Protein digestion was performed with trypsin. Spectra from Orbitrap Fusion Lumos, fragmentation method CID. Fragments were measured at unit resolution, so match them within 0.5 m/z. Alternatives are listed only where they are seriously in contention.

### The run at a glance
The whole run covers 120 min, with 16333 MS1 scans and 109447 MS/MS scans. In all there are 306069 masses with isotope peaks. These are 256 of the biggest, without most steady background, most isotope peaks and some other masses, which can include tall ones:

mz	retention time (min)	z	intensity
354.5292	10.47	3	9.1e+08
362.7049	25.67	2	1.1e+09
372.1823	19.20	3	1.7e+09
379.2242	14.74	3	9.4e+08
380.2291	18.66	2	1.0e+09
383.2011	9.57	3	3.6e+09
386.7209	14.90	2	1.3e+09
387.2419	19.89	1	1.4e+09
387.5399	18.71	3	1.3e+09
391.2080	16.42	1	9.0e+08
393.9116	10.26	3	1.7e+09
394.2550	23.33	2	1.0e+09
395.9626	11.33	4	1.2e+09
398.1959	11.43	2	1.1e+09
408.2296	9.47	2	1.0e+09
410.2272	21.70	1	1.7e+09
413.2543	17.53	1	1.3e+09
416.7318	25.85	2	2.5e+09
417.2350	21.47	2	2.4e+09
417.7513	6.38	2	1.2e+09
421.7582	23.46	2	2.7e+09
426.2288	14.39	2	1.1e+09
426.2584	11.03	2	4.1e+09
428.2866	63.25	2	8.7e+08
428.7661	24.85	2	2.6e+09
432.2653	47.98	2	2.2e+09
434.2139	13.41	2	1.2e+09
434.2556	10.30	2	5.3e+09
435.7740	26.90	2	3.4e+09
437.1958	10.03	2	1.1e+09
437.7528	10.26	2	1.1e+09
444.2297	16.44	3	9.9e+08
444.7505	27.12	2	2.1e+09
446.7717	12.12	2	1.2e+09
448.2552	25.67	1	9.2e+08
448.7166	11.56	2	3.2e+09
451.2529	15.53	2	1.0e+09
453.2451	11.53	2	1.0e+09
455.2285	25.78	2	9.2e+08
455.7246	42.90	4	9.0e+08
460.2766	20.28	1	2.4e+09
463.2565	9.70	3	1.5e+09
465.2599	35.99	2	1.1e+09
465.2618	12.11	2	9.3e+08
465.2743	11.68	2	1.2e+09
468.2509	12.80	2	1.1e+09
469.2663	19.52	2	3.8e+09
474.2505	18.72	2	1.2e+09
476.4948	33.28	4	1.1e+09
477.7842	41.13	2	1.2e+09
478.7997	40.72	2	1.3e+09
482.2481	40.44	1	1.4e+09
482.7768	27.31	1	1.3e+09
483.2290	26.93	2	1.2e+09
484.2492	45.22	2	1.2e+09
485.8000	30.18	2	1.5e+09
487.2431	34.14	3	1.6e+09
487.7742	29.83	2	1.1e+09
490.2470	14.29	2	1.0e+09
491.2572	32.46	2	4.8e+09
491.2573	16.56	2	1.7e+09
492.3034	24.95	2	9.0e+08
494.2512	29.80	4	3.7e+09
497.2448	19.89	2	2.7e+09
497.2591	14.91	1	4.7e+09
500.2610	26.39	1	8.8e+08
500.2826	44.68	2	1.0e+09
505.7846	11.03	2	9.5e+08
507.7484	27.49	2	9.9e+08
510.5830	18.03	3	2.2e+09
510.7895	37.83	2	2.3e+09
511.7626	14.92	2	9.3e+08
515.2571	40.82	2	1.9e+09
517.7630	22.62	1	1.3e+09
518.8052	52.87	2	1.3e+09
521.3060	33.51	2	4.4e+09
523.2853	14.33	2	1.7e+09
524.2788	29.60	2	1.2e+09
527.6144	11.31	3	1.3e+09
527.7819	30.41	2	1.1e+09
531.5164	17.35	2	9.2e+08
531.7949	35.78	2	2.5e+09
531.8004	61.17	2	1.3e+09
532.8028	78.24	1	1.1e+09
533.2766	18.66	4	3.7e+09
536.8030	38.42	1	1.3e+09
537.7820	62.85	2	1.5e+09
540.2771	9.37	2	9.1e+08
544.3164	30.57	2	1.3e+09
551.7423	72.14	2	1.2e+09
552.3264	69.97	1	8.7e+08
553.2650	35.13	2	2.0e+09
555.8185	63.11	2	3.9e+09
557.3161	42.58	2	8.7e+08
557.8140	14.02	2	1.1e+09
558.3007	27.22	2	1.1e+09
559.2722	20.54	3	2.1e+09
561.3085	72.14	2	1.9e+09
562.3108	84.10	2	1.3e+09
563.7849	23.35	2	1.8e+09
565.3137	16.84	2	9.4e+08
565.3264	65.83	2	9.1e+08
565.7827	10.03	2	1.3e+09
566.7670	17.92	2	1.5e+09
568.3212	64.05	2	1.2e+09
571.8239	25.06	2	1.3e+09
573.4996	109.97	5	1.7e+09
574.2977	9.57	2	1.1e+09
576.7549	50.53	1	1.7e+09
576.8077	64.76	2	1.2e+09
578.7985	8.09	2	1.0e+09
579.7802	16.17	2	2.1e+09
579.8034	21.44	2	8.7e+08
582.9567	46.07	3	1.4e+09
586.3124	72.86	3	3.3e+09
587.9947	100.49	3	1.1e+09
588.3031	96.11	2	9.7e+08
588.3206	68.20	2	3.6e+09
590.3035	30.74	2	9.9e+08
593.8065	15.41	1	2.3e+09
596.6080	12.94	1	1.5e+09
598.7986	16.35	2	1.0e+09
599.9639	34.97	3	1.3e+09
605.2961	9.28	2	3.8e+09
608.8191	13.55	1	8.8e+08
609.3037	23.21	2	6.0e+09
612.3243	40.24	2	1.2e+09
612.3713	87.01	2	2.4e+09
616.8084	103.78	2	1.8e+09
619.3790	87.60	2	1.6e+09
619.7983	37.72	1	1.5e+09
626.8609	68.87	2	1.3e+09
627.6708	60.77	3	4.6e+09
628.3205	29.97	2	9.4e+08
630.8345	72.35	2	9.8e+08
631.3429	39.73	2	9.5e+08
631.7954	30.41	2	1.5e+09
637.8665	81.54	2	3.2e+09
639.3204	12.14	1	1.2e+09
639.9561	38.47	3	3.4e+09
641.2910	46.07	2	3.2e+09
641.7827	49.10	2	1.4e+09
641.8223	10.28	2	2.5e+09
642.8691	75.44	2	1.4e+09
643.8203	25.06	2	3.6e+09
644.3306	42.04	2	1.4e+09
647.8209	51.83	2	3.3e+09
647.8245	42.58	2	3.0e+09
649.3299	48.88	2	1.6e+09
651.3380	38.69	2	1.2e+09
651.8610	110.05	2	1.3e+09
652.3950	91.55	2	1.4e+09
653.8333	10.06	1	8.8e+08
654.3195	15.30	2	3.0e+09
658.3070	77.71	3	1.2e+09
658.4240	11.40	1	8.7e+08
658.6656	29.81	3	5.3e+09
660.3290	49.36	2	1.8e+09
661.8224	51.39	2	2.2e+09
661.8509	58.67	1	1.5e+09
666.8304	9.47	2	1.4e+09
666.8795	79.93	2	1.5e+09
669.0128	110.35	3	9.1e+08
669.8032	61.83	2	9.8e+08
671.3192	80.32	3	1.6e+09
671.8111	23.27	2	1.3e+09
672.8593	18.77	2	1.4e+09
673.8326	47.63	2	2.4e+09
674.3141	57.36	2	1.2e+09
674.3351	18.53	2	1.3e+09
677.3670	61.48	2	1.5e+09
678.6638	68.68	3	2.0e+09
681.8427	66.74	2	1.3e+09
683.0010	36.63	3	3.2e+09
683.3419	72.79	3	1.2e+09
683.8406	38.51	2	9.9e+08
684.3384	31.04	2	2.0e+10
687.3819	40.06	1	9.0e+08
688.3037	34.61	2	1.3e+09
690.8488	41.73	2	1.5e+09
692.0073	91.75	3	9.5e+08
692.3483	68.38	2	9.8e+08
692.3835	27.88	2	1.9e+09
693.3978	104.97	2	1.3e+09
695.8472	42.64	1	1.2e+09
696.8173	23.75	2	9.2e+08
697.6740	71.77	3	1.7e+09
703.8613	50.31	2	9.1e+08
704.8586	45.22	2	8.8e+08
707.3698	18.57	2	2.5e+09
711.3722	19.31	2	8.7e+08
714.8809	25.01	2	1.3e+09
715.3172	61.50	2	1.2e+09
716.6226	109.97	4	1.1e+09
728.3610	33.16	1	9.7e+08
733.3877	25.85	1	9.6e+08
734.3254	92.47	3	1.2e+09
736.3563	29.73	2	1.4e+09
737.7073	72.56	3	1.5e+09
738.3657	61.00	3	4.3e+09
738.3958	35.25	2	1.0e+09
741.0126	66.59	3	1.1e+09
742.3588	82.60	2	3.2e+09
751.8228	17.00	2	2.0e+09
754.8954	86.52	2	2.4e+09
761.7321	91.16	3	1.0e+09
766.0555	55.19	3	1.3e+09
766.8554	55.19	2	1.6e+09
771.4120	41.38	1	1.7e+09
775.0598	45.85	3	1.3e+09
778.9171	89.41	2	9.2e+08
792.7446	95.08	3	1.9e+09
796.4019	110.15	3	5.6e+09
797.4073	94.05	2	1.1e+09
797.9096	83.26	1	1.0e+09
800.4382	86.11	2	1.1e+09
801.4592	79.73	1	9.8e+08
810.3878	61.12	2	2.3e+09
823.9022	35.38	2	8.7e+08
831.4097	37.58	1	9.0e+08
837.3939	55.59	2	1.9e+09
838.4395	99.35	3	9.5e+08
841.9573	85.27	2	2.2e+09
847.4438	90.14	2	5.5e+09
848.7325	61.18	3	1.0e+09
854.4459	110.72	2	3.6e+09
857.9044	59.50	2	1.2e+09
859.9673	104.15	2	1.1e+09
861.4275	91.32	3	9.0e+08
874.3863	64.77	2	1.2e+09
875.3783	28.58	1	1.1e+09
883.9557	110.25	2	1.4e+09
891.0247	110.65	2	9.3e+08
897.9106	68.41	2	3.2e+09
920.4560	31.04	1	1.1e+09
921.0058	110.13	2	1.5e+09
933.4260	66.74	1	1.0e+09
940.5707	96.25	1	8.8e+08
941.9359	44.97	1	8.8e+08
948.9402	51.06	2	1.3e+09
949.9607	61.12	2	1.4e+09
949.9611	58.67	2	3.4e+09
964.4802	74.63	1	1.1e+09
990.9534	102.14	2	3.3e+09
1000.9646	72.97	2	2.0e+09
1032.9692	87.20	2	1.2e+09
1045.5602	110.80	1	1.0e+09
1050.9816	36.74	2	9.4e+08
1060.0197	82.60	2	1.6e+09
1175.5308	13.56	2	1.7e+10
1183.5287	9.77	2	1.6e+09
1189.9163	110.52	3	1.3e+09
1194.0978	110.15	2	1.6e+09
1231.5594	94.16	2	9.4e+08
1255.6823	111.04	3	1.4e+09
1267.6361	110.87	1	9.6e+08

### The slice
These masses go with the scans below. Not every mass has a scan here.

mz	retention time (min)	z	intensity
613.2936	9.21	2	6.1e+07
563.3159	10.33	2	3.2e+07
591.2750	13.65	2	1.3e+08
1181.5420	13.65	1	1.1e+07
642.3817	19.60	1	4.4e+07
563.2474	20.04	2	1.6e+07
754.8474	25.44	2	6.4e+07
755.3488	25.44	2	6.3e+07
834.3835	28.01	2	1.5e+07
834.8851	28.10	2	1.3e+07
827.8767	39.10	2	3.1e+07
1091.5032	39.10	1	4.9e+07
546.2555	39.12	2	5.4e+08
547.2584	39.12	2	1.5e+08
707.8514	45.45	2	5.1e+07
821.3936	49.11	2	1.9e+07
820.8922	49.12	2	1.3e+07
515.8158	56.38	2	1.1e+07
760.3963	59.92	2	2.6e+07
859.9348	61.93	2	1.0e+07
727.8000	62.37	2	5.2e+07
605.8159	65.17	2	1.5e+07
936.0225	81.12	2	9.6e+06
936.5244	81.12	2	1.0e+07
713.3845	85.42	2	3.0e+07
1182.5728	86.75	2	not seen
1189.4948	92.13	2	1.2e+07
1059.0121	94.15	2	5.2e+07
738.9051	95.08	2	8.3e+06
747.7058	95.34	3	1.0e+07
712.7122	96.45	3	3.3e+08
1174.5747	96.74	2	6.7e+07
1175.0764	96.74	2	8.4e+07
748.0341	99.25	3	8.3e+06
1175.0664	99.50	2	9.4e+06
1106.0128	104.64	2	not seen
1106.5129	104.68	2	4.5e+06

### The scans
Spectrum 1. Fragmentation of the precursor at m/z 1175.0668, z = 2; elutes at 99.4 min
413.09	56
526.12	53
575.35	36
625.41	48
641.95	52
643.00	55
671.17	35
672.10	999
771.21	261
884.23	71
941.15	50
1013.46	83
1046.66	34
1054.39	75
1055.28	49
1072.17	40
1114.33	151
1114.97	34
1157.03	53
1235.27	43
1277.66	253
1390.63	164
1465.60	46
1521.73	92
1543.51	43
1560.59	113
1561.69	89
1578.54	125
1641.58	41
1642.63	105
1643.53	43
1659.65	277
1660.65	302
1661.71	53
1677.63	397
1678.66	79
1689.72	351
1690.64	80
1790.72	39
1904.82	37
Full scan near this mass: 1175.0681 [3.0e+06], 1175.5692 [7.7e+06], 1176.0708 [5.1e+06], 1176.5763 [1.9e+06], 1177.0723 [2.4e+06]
Shortlist:
* GNTGDNTPAMLYTEIVPGEQ(deam)IK (0.95)
Fragment annotation:
575.35,y5
672.10,y6
771.21,y7
884.23,y8
1013.46,y9
1114.33,y10
1277.66,y11
1390.63,y12
1521.73,y13
1689.72,y15
1790.72,y16
1904.82,y17
1072.17,b11
1235.27,b12
1465.60,b14
1578.54,b15
1677.63,b16
641.95,b7-18
643.00,b7-17
941.15,b10-18
1054.39,b11-18
1560.59,b15-18
1659.65,b16-18
1561.69,b15-18 M+1
1660.65,b16-18 M+1
1678.66,b16 M+1
1690.64,y15 M+1

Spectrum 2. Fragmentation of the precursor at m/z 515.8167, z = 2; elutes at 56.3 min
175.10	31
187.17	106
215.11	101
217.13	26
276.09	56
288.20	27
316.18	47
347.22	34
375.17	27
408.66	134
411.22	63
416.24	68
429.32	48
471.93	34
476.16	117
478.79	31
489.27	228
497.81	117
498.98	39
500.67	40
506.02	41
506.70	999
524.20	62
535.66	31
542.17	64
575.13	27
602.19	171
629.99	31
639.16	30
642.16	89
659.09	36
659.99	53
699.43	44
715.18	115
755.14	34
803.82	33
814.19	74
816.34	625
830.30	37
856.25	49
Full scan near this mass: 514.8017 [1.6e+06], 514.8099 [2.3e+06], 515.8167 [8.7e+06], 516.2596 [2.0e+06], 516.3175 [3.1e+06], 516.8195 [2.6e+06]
Shortlist:
* TLTLLNVTR (0.99)
Fragment annotation:
175.10,y1
276.09,y2
375.17,y3
489.27,y4
602.19,y5
715.18,y6
816.34,y7
408.66,y7^2
215.11,b2
316.18,b3
429.32,b4
542.17,b5
856.25,b8
411.22,b4-18
524.20,b5-18
639.16,b6-17
187.17,a2
288.20,a3
506.70,prec-18^2

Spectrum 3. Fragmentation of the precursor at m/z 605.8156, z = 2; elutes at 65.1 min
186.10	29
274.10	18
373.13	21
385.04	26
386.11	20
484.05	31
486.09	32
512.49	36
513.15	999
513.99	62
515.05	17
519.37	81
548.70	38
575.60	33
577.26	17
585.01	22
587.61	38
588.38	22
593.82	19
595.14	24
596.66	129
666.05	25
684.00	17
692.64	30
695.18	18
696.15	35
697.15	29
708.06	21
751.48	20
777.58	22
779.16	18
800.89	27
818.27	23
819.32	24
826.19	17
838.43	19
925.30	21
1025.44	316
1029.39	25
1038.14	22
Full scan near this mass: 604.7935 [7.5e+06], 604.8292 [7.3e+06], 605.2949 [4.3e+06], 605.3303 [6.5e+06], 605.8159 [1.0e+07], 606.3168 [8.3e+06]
Shortlist:
* NAPC(nem)DVLVVR (0.99)
Fragment annotation:
274.10,y2
373.13,y3
486.09,y4
1025.44,y8
513.15,y8^2
548.70,y9^2
186.10,b2
708.06,b6-17
596.66,prec-18^2

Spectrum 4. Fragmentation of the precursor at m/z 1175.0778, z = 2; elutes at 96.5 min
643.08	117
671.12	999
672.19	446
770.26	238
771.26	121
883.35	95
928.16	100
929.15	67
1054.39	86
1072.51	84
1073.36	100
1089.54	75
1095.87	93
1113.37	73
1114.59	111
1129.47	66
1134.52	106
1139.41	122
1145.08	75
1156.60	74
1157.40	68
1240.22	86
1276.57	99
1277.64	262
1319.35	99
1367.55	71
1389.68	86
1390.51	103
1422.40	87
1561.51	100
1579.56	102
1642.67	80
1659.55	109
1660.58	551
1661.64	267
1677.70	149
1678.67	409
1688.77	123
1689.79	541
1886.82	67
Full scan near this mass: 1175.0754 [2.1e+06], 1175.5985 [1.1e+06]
Shortlist:
* GNTGDNTPAMLYTEIVPGEQIK at M+1 (0.80)
* GNTGDN(deam)TPAMLYTEIVPGEQIK (0.05)
Fragment annotation (top candidate):
671.12,y6
770.26,y7
883.35,y8
1113.37,y10
1276.57,y11
1389.68,y12
1688.77,y15
1072.51,b11
1677.70,b16
1886.82,y17-17
643.08,b7-17
1054.39,b11-18
1319.35,b13-17
1561.51,b15-17
1659.55,b16-18
1660.58,b16-17
672.19,y6 M+1
771.26,y7 M+1
1661.64,b16-17 M+1

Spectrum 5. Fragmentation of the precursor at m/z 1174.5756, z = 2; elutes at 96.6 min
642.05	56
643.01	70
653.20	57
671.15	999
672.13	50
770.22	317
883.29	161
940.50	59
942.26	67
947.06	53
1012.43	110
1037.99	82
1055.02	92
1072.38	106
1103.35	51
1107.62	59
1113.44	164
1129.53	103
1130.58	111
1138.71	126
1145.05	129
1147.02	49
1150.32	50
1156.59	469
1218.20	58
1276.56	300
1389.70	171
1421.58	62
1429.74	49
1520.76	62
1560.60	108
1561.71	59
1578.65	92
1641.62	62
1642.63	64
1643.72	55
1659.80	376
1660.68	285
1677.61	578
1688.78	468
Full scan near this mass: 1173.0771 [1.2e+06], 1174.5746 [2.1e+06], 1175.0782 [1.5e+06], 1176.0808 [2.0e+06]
Against scan 1, this peptide measures about 0.98 Da lighter. Recurring here: scan 1's b11, b15 and b16.
Shortlist:
* GNTGDNTPAMLYTEIVPGEQIK (0.90)
Fragment annotation:
671.15,y6
770.22,y7
883.29,y8
1012.43,y9
1113.44,y10
1276.56,y11
1389.70,y12
1520.76,y13
1688.78,y15
1072.38,b11
1578.65,b15
1677.61,b16
653.20,y6-18
642.05,b7-18
643.01,b7-17
942.26,b10-17
1560.60,b15-18
672.13,y6 M+1
1561.71,b15-18 M+1

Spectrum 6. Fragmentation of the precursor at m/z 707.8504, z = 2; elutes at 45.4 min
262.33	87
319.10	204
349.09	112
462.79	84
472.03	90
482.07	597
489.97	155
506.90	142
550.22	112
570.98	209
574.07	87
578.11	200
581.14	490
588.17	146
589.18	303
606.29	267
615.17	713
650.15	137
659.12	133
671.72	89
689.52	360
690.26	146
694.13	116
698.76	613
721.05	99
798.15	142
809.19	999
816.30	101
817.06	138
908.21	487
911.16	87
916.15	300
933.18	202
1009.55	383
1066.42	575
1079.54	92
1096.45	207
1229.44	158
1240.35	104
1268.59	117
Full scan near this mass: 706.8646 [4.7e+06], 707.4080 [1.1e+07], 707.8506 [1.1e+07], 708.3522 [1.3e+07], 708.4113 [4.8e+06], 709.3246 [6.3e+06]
Shortlist:
* ANYGTVDIVYGSR (0.99)
Fragment annotation:
319.10,y3
482.07,y4
581.14,y5
694.13,y6
809.19,y7
908.21,y8
1009.55,y9
1066.42,y10
1229.44,y11
615.17,y11^2
349.09,b3
506.90,b5
721.05,b7
933.18,b9
1096.45,b10
1240.35,b12
489.97,b5-17
588.17,b6-18
589.18,b6-17
816.30,b8-18
578.11,a6
606.29,b6 or y11-18^2
698.76,prec-18^2

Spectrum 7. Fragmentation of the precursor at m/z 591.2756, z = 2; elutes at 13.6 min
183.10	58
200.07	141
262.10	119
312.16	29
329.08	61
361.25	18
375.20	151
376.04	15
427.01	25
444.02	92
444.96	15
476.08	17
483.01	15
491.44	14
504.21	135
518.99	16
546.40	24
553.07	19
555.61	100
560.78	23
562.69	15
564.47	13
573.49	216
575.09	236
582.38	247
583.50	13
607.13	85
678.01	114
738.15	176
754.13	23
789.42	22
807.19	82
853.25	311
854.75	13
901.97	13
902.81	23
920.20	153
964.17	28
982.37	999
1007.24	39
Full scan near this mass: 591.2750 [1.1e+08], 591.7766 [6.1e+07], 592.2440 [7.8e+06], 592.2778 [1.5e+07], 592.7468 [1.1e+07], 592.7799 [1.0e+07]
Shortlist:
* AQEDYAEISR (0.99)
Fragment annotation:
262.10,y2
375.20,y3
504.21,y4
575.09,y5
738.15,y6
853.25,y7
982.37,y8
555.61,y9^2
200.07,b2
329.08,b3
444.02,b4
607.13,b5
678.01,b6
807.19,b7
920.20,b8
1007.24,b9
964.17,y8-18
183.10,b2-17
312.16,b3-17
427.01,b4-17
789.42,b7-18
582.38,prec-18^2
376.04,y3 M+1
444.96,b4 M+1

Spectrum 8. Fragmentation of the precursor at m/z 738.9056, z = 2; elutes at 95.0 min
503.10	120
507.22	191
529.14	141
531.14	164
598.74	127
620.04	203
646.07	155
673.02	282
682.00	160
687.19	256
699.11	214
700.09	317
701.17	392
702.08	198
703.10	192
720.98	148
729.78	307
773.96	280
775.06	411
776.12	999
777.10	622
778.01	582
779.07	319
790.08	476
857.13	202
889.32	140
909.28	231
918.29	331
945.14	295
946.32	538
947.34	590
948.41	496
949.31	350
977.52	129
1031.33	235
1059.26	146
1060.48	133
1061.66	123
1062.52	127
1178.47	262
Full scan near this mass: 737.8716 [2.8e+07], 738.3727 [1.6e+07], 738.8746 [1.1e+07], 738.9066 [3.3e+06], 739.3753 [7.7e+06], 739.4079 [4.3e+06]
Shortlist:
* ANLFLQGIIDTSGK (0.99)
Fragment annotation:
620.04,y6
790.08,y8
918.29,y9
1031.33,y10
1178.47,y11
646.07,y12^2
687.19,b6
857.13,b8
531.14,a5
507.22,y10-18^2 or y5
729.78,prec-18^2

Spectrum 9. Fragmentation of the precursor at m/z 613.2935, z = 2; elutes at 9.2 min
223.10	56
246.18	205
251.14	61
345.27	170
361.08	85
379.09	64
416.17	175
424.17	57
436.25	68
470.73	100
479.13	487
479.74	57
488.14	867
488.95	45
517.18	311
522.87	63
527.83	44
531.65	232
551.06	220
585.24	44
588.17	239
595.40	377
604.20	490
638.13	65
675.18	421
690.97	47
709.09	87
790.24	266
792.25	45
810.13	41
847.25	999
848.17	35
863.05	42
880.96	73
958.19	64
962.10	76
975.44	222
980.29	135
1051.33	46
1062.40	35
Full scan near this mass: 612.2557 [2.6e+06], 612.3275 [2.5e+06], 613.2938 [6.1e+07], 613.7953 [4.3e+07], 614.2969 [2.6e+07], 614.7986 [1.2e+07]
Shortlist:
* YSQGDSATAVAR (0.99)
Fragment annotation:
246.18,y2
345.27,y3
416.17,y4
517.18,y5
588.17,y6
675.18,y7
790.24,y8
847.25,y9
424.17,y9^2
975.44,y10
488.14,y10^2
1062.40,y11
531.65,y11^2
251.14,b2
379.09,b3
436.25,b4
551.06,b5
638.13,b6
709.09,b7
810.13,b8
980.29,b10
1051.33,b11
958.19,y10-17
479.13,y10-18^2
361.08,b3-18
792.25,b8-18
223.10,a2
604.20,prec-18^2
848.17,y9 M+1

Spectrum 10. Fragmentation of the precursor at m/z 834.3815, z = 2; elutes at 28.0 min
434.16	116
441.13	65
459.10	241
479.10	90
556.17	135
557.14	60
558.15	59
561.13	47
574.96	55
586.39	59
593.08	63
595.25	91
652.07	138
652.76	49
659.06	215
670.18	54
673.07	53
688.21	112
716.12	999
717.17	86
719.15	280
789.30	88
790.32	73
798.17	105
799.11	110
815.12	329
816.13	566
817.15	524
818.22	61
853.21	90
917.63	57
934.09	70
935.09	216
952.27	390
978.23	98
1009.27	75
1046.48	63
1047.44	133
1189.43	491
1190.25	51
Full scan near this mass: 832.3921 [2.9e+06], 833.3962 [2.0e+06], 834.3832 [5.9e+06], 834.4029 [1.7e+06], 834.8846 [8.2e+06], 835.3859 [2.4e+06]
Shortlist:
* SGGYNPNYVGPQMQR (0.99)
Fragment annotation:
434.16,y3
659.06,y5
716.12,y6
815.12,y7
978.23,y8
1189.43,y10
595.25,y10^2
652.07,y11^2
479.10,b5
853.21,b8
952.27,b9
1009.27,b10
798.17,y7-17
673.07,b7-17
934.09,b9-18
717.17,y6 M+1
1190.25,y10 M+1

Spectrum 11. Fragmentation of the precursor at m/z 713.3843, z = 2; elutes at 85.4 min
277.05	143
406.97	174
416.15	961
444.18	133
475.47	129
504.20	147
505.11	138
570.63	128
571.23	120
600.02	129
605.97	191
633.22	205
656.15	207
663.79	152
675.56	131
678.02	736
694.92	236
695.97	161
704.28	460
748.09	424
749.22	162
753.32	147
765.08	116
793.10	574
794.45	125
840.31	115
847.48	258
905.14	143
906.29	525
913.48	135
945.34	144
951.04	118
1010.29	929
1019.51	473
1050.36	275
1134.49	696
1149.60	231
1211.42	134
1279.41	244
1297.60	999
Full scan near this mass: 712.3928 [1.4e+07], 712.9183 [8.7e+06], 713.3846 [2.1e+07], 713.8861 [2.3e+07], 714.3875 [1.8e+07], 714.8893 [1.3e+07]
Shortlist:
* KYDLIDFDLGVK (0.99)
Fragment annotation:
416.15,y4
678.02,y6
793.10,y7
906.29,y8
1019.51,y9
1134.49,y10
1297.60,y11
406.97,b3
633.22,b5
748.09,b6
1010.29,b8
1279.41,b11
704.28,prec-18^2
749.22,b6 M+1

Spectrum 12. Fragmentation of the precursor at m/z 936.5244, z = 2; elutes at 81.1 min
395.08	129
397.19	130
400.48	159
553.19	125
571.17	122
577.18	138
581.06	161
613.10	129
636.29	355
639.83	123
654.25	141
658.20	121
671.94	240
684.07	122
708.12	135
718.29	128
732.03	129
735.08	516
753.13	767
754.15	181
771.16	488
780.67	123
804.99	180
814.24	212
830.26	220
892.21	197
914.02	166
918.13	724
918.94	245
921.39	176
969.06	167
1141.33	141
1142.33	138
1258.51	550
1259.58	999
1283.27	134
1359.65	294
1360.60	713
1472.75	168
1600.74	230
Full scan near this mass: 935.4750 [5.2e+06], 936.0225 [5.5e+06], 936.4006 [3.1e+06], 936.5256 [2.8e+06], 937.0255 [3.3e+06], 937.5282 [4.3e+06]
Shortlist:
* LVVTVTPLYSNNGIQPR at M+1 (0.30)
* LVVTVTPLYSN(deam)NGIQPR (0.15)
* LVVTVTPLYSNN(deam)GIQPR (0.15)
Fragment annotation (top candidate):
1258.51,y11
1359.65,y12
780.67,y14^2
830.26,y15^2
553.19,y5-17
395.08,b4-18

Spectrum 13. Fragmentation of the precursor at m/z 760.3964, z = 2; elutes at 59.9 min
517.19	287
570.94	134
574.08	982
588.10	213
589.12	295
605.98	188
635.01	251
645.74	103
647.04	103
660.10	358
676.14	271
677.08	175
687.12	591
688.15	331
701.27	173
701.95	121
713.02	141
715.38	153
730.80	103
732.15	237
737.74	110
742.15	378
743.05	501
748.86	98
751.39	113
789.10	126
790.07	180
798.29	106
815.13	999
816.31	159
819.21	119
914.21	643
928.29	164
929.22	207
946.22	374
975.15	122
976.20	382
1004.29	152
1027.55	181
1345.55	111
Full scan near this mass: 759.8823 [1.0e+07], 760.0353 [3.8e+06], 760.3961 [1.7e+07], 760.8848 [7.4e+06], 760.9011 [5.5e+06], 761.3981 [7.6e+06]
Shortlist:
* SYAGNLVQIGENVR (0.99)
Fragment annotation:
517.19,y4
574.08,y5
687.12,y6
815.13,y7
914.21,y8
1027.55,y9
635.01,y12^2
605.98,b6
946.22,b9
1345.55,b13
588.10,b6-18
589.12,b6-17
928.29,b9-18
929.22,b9-17
751.39,prec-18^2
688.15,y6 M+1
816.31,y7 M+1

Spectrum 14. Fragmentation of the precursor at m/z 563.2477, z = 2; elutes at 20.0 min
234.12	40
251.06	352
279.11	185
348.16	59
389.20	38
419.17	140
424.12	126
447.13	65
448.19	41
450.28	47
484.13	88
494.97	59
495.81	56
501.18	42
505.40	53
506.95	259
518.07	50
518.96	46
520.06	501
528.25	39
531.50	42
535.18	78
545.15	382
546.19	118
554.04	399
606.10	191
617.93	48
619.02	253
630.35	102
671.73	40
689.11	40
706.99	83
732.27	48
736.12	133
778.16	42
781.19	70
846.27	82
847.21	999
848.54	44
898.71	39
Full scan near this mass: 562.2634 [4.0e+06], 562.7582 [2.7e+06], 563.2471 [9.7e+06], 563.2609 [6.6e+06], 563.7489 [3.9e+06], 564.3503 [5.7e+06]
Shortlist:
* DYC(nem)VTANSK (0.99)
Fragment annotation:
234.12,y2
348.16,y3
419.17,y4
520.06,y5
619.02,y6
847.21,y7
424.12,y7^2
279.11,b2
506.95,b3
606.10,b4
706.99,b5
778.16,b6
689.11,b5-18
251.06,a2
554.04,prec-18^2

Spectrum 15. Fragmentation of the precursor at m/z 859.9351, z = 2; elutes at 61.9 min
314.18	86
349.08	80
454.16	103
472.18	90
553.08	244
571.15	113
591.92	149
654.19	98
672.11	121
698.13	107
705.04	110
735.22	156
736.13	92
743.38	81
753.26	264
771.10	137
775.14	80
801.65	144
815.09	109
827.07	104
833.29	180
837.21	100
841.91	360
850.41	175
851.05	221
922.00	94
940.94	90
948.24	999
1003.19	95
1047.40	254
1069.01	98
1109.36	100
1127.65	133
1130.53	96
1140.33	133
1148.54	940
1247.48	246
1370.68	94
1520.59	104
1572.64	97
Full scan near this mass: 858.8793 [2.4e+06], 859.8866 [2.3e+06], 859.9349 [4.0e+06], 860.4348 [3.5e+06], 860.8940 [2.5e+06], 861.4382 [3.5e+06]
Shortlist:
* VVDGTVTVDQINEAMK (0.99)
Fragment annotation:
349.08,y3
591.92,y5
705.04,y6
833.29,y7
948.24,y8
1047.40,y9
1148.54,y10
1247.48,y11
1520.59,y14
314.18,b3
472.18,b5
571.15,b6
672.11,b7
771.10,b8
1127.65,b11
1370.68,b13
1572.64,b15
454.16,b5-18
553.08,b6-18
654.19,b7-18
753.26,b8-18
1109.36,b11-18
851.05,prec-18^2

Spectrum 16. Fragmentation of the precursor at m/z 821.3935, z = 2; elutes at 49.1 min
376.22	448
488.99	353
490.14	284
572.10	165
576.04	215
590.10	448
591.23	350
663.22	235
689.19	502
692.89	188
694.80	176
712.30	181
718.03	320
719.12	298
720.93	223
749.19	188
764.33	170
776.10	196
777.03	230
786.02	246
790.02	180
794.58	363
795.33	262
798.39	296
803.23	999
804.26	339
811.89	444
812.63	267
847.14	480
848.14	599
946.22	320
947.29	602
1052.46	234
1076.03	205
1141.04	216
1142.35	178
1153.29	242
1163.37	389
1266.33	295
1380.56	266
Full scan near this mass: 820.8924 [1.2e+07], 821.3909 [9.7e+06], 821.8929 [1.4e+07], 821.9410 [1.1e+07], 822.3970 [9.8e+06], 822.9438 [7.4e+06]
Shortlist:
* ISDYSEVEQTLNSR at M+1 (0.95)
Fragment annotation:
488.99,y4
590.10,y5
718.03,y6
847.14,y7
946.22,y8
663.22,y11^2
720.93,y12^2
764.33,y13^2
572.10,y5-18
776.10,b7-18
811.89,prec-18^2
812.63,prec-17^2

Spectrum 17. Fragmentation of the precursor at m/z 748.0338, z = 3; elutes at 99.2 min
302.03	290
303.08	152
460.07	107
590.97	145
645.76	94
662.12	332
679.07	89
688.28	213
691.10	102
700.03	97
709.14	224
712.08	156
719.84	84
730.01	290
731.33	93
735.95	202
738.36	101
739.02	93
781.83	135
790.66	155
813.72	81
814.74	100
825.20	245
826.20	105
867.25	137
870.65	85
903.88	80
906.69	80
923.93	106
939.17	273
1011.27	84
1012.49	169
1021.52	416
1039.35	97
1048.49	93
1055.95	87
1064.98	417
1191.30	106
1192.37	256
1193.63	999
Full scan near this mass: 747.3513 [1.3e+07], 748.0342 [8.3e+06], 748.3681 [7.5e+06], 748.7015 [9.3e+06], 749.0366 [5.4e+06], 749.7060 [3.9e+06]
Shortlist:
* ISGIMHVEN(deam)GTYNYAMSILK (0.90)
Fragment annotation:
460.07,y4
662.12,y6
825.20,y7
939.17,y8
688.28,y12^2
870.65,y15^2
1021.52,y18^2
1064.98,y19^2
867.25,b8
709.14,b13^2
790.66,b14^2
1048.49,b19^2
679.07,y12-18^2
1055.95,y19-18^2
781.83,b14-18^2
1039.35,b10 or b19-18^2

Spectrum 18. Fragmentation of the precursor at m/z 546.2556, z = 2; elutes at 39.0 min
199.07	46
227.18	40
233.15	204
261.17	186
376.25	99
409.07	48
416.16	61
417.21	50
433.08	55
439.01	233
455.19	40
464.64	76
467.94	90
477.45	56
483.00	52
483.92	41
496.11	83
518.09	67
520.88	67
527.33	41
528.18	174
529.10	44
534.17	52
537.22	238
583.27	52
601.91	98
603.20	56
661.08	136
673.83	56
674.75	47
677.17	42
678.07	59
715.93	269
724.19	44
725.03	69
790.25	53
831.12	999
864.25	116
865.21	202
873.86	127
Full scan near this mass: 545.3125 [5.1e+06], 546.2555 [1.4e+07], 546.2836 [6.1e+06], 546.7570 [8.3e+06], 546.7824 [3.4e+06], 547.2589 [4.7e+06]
Shortlist:
* FLDGYYDAK (0.99)
Fragment annotation:
496.11,y4
715.93,y6
831.12,y7
261.17,b2
376.25,b3
433.08,b4
233.15,a2
537.22,prec-18^2

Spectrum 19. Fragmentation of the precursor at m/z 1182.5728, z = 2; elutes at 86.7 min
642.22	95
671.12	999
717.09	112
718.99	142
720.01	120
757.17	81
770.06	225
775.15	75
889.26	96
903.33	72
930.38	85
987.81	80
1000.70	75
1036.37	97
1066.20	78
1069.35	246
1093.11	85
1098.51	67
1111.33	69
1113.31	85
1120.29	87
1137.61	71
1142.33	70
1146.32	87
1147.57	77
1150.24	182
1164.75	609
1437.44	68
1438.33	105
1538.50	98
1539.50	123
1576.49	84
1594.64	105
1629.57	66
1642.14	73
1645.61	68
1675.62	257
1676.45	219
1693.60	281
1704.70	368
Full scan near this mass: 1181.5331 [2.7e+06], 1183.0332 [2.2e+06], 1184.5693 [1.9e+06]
Against scan 5, this peptide measures about 15.99 Da heavier. The peaks in common include scan 5's y6, y7 and y10. Shifted by that mass: scan 5's b15 to 1594.64, b16 to 1693.60, y15 to 1704.70.
Shortlist:
* GNTGDNTPAM(ox)LYTEIVPGEQIK (0.90)
Fragment annotation:
671.12,y6
770.06,y7
1113.31,y10
1704.70,y15
903.33,y16^2
757.17,b8
1594.64,b15
1693.60,b16
642.22,b7-18
1576.49,b15-18
1675.62,b16-18
1676.45,b16-18 M+1

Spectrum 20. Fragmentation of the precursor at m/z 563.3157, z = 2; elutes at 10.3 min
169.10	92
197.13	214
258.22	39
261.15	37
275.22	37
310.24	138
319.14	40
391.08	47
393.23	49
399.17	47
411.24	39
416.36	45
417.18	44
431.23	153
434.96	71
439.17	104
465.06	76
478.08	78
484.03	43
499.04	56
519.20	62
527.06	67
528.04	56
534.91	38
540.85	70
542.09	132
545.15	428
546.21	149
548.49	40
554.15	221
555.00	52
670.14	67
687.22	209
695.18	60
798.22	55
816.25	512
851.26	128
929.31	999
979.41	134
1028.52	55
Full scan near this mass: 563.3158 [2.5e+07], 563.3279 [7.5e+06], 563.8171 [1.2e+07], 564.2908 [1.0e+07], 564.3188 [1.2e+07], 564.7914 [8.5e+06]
Shortlist:
* PVIEQQGVQK (0.99)
Fragment annotation:
275.22,y2
431.23,y4
687.22,y6
816.25,y7
929.31,y8
465.06,y8^2
1028.52,y9
197.13,b2
310.24,b3
439.17,b4
695.18,b6
851.26,b8
979.41,b9
542.09,y5-17
670.14,y6-17
798.22,y7-18
169.10,a2
411.24,a4
554.15,prec-18^2

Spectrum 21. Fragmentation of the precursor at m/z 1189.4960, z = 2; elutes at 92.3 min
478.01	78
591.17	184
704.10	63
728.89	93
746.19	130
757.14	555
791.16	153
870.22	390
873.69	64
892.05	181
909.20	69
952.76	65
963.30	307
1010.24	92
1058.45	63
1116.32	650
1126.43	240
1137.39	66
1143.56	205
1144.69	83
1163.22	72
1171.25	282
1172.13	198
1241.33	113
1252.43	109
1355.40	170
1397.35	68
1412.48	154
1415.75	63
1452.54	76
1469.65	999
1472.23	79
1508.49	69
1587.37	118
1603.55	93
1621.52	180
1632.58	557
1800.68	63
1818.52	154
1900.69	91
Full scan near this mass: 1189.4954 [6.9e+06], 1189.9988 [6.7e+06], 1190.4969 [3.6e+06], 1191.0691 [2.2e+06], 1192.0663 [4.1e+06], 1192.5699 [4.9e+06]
Shortlist:
* GWDSNWYGGNDYGDSLLEDSK (0.99)
Fragment annotation:
478.01,y4
591.17,y5
704.10,y6
791.16,y7
963.30,y9
1126.43,y10
1241.33,y11
1355.40,y12
1412.48,y13
1469.65,y14
1632.58,y15
1818.52,y16
1010.24,y18^2
746.19,b6
909.20,b7
1137.39,b10
1252.43,b11
1472.23,b13
1587.37,b14
1900.69,b17
1452.54,y14-17
1800.68,y16-18
892.05,b7-17
1397.35,b12-18

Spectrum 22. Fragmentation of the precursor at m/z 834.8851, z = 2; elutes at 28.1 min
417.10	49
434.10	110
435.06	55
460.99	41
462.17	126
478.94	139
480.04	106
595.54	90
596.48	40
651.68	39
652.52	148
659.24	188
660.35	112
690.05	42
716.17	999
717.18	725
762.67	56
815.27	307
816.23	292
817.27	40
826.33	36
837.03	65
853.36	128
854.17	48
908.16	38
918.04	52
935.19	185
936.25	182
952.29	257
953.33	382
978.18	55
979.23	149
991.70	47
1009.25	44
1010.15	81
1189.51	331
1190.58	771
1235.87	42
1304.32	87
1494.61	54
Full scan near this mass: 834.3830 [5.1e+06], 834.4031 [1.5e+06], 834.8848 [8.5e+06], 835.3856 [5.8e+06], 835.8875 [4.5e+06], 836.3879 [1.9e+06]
Shortlist:
* SGGYNPNYVGPQMQR at M+1 (0.95)
Fragment annotation:
434.10,y3
659.24,y5
716.17,y6
815.27,y7
1189.51,y10
595.54,y10^2
652.52,y11^2
478.94,b5
690.05,b7
853.36,b8
952.29,b9
1009.25,b10
417.10,y3-17
460.99,b5-18
462.17,b5-17
935.19,b9-17
854.17,b8 M+1

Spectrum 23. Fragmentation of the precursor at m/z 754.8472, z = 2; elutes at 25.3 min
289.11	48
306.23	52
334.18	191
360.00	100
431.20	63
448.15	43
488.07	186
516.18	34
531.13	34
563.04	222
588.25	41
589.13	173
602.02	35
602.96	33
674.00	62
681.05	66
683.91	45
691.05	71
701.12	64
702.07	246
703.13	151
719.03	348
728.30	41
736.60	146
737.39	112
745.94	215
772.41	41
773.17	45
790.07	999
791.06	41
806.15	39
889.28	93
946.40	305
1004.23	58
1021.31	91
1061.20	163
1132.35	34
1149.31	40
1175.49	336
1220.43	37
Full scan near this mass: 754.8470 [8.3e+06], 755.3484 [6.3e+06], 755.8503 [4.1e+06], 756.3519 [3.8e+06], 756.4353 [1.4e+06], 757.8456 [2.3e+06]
Shortlist:
* FWNDGVSNTGAANR (0.99)
Fragment annotation:
289.11,y2
360.00,y3
488.07,y5
589.13,y6
790.07,y8
889.28,y9
946.40,y10
531.13,y11^2
1175.49,y12
588.25,y12^2
334.18,b2
448.15,b3
563.04,b4
719.03,b6
806.15,b7
1021.31,b9
1149.31,b11
1220.43,b12
772.41,y8-18
773.17,y8-17
602.02,b5-18
701.12,b6-18
702.07,b6-17
1004.23,b9-17
1132.35,b11-17
691.05,a6
1061.20,y11 or b10-17
745.94,prec-18^2
791.06,y8 M+1

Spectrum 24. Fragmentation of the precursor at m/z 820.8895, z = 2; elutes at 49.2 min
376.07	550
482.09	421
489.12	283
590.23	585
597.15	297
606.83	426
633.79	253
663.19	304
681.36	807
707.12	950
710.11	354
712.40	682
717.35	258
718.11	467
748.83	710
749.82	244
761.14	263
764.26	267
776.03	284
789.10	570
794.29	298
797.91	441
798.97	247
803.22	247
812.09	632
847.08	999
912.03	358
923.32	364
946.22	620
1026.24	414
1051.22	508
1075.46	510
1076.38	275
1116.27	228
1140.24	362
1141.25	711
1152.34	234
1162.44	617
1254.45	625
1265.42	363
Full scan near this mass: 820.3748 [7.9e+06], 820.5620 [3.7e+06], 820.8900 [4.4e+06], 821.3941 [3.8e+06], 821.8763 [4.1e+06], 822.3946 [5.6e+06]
Shortlist:
* ISDYSEVEQTLNSR (0.99)
Fragment annotation:
376.07,y3
489.12,y4
590.23,y5
718.11,y6
847.08,y7
946.22,y8
1075.46,y9
1162.44,y10
663.19,y11^2
764.26,y13^2
794.29,b7
923.32,b8
1051.22,b9
1152.34,b10
1265.42,b11
776.03,b7-18
812.09,prec-18^2
1076.38,y9 M+1

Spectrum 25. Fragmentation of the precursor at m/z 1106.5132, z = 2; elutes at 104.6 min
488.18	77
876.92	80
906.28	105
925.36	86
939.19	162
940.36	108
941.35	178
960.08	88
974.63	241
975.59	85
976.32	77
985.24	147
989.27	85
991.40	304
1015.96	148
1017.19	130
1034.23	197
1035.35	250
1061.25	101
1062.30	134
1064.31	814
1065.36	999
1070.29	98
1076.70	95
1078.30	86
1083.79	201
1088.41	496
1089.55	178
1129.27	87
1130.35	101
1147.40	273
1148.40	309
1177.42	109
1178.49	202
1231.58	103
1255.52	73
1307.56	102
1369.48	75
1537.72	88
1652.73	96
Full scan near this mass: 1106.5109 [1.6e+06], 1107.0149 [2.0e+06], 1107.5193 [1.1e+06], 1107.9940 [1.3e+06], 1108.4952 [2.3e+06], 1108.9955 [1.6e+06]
Shortlist:
* IEWMDTEEIPLEQESSFK at M+1 (0.40)
* IEWMDTEEIPLEQ(deam)ESSFK (0.20)
Fragment annotation (top candidate):
1064.31,y9
1177.42,y10
985.24,y16^2
1034.23,b8
1147.40,b9
1129.27,b9-18

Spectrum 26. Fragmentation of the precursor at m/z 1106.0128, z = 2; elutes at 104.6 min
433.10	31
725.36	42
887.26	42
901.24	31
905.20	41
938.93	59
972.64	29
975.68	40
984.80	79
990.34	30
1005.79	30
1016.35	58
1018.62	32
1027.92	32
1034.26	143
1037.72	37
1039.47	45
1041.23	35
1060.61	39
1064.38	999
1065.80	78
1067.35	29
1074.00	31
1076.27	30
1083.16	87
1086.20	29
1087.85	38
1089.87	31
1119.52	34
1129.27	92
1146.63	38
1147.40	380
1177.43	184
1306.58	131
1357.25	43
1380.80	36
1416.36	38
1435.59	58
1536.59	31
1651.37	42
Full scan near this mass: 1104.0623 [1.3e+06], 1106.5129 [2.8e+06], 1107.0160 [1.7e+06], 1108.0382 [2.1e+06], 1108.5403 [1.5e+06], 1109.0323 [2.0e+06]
Shortlist:
* IEWMDTEEIPLEQESSFK (0.99)
Fragment annotation:
725.36,y6
1064.38,y9
1177.43,y10
1306.58,y11
1435.59,y12
1536.59,y13
984.80,y16^2
905.20,b7
1034.26,b8
1147.40,b9
887.26,b7-18
1016.35,b8-18
1129.27,b9-18

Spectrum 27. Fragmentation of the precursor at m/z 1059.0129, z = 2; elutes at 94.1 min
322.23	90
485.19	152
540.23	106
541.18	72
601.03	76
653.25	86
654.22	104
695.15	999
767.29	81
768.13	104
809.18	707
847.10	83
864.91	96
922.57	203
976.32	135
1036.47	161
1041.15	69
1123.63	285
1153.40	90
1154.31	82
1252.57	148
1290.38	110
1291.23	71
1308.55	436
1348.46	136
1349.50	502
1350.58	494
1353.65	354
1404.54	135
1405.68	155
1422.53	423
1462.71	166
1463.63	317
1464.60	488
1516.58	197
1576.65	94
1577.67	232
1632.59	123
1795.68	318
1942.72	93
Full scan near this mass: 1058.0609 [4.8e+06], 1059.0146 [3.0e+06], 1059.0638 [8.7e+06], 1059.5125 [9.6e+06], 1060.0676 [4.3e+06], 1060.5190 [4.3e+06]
Shortlist:
* AAEESLYTESNLNPLYFR (0.99)
Fragment annotation:
322.23,y2
485.19,y3
695.15,y5
809.18,y6
922.57,y7
1036.47,y8
1123.63,y9
1252.57,y10
1353.65,y11
1516.58,y12
601.03,b6
1308.55,b12
1422.53,b13
1632.59,b15
1795.68,b16
1942.72,b17
847.10,b8-18
976.32,b9-18
1290.38,b12-18
1404.54,b13-18
1405.68,b13-17
1291.23,b12-18 M+1

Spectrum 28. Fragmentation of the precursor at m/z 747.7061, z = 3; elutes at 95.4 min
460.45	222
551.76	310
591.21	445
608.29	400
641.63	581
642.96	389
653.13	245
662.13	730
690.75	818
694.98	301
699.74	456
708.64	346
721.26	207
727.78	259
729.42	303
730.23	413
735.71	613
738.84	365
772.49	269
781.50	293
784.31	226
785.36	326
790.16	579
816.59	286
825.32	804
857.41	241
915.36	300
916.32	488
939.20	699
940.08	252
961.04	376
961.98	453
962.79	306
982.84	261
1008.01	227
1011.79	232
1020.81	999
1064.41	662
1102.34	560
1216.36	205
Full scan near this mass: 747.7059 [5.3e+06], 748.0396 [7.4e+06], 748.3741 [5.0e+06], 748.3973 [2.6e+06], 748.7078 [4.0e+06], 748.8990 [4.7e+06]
Relative to scan 17, this peptide measures about 0.98 Da lighter. The peaks in common include that scan's b13^2, y4, y6, y7 and y8.
Shortlist:
* ISGIMHVENGTYNYAMSILK (0.90)
Fragment annotation:
460.45,y4
591.21,y5
662.13,y6
825.32,y7
939.20,y8
1102.34,y9
551.76,y9^2
1020.81,y18^2
1064.41,y19^2
708.64,b13^2
790.16,b14^2
1011.79,y18-18^2
781.50,b14-18^2
816.59,b15-18^2
982.84,b18-17^2 or b18-18^2
940.08,y8 M+1

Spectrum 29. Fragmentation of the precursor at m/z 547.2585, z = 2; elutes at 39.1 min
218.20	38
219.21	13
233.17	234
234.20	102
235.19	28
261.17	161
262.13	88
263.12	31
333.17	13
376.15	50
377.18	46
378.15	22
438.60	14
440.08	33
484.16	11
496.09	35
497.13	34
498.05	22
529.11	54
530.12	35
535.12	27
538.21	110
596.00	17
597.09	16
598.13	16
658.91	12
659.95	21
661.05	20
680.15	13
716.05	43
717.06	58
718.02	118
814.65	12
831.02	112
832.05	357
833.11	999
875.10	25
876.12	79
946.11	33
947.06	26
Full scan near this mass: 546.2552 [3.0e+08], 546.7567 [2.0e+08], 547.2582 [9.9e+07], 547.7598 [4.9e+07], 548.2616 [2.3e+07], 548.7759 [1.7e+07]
Shortlist:
* FLDGYYDAK at M+2 (0.99)
Fragment annotation:
218.20,y2
333.17,y3
496.09,y4
716.05,y6
831.02,y7
261.17,b2
376.15,b3
233.17,a2
538.21,prec-17^2

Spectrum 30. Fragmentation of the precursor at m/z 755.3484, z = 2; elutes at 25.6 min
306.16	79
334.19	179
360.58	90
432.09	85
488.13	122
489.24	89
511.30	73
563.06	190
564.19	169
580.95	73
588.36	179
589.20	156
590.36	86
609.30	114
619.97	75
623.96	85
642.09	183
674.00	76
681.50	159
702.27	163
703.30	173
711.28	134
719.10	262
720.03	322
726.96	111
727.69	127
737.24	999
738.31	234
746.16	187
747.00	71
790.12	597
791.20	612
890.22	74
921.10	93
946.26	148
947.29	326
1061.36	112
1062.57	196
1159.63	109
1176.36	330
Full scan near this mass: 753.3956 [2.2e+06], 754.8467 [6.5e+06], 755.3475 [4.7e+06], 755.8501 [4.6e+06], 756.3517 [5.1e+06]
Shortlist:
* FWNDGVSNTGAANR at M+1 (0.98)
Fragment annotation:
488.13,y5
703.30,y7
790.12,y8
946.26,y10
1061.36,y11
588.36,y12^2
681.50,y13^2
334.19,b2
563.06,b4
619.97,b5
719.10,b6
702.27,b6-17
306.16,a2

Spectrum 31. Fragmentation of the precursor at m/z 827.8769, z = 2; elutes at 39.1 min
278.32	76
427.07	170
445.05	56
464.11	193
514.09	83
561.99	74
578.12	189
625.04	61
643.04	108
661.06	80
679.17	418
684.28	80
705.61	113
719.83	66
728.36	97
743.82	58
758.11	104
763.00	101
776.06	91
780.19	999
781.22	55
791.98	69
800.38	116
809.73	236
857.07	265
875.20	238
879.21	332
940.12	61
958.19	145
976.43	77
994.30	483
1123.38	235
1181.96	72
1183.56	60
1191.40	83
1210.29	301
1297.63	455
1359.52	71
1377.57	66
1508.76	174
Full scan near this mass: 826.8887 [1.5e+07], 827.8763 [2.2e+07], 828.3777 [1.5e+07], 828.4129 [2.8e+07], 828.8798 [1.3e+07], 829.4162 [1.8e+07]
Shortlist:
* EDISSEDVTTNSVMK (0.99)
Fragment annotation:
464.11,y4
578.12,y5
679.17,y6
780.19,y7
879.21,y8
994.30,y9
1123.38,y10
561.99,y10^2
1210.29,y11
1297.63,y12
705.61,y13^2
445.05,b4
661.06,b6
776.06,b7
875.20,b8
1191.40,b11
1377.57,b13
427.07,b4-18
514.09,b5-18
643.04,b6-18
758.11,b7-18
857.07,b8-18
958.19,b9-18
1359.52,b13-18
781.22,y7 M+1

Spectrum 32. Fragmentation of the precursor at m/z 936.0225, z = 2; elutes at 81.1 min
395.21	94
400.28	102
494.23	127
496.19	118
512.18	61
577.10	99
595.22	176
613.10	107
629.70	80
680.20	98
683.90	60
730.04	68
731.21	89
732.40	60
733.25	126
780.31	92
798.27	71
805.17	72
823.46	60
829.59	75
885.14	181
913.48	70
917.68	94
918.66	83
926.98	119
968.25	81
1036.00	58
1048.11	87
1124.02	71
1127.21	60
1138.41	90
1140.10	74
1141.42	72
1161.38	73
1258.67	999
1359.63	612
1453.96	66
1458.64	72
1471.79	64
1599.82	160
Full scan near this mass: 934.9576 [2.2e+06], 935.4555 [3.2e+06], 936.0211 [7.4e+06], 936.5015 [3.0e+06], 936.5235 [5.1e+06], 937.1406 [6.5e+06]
Shortlist:
* LVVTVTPLYSNNGIQPR (0.99)
Fragment annotation:
400.28,y3
798.27,y7
885.14,y8
1048.11,y9
1161.38,y10
1258.67,y11
629.70,y11^2
1359.63,y12
680.20,y12^2
1458.64,y13
730.04,y13^2
512.18,b5
613.10,b6
823.46,b8
1471.79,b14
1599.82,b15
496.19,y4-17
395.21,b4-18
494.23,b5-18
595.22,b6-18
780.31,y7-18 or y14^2
926.98,prec-18^2

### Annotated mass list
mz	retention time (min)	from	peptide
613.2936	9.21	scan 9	YSQGDSATAVAR
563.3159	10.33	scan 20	PVIEQQGVQK
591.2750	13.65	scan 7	AQEDYAEISR
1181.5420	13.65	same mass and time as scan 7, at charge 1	AQEDYAEISR
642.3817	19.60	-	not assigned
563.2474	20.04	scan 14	DYC(nem)VTANSK
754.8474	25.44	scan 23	FWNDGVSNTGAANR
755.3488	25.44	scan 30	FWNDGVSNTGAANR at M+1
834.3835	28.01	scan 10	SGGYNPNYVGPQMQR
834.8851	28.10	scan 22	SGGYNPNYVGPQMQR at M+1
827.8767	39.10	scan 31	EDISSEDVTTNSVMK
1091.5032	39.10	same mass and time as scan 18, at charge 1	FLDGYYDAK
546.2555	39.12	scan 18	FLDGYYDAK
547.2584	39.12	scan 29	FLDGYYDAK at M+2
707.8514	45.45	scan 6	ANYGTVDIVYGSR
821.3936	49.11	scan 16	ISDYSEVEQTLNSR at M+1
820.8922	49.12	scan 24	ISDYSEVEQTLNSR
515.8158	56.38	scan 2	TLTLLNVTR
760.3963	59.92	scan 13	SYAGNLVQIGENVR
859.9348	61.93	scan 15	VVDGTVTVDQINEAMK
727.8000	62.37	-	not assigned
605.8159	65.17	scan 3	NAPC(nem)DVLVVR
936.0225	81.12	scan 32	LVVTVTPLYSNNGIQPR
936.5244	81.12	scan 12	LVVTVTPLYSNNGIQPR at M+1 (only a guess)
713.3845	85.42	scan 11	KYDLIDFDLGVK
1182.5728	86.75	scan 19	GNTGDNTPAM(ox)LYTEIVPGEQIK
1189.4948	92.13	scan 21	GWDSNWYGGNDYGDSLLEDSK
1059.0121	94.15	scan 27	AAEESLYTESNLNPLYFR
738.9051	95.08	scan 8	ANLFLQGIIDTSGK
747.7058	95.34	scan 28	ISGIMHVENGTYNYAMSILK
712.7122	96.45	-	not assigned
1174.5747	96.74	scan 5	GNTGDNTPAMLYTEIVPGEQIK
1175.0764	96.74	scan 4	GNTGDNTPAMLYTEIVPGEQIK at M+1 (uncertain)
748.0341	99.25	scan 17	ISGIMHVEN(deam)GTYNYAMSILK
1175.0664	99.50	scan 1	GNTGDNTPAMLYTEIVPGEQ(deam)IK
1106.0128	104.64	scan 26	IEWMDTEEIPLEQESSFK
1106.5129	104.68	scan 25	IEWMDTEEIPLEQESSFK at M+1 (only a guess)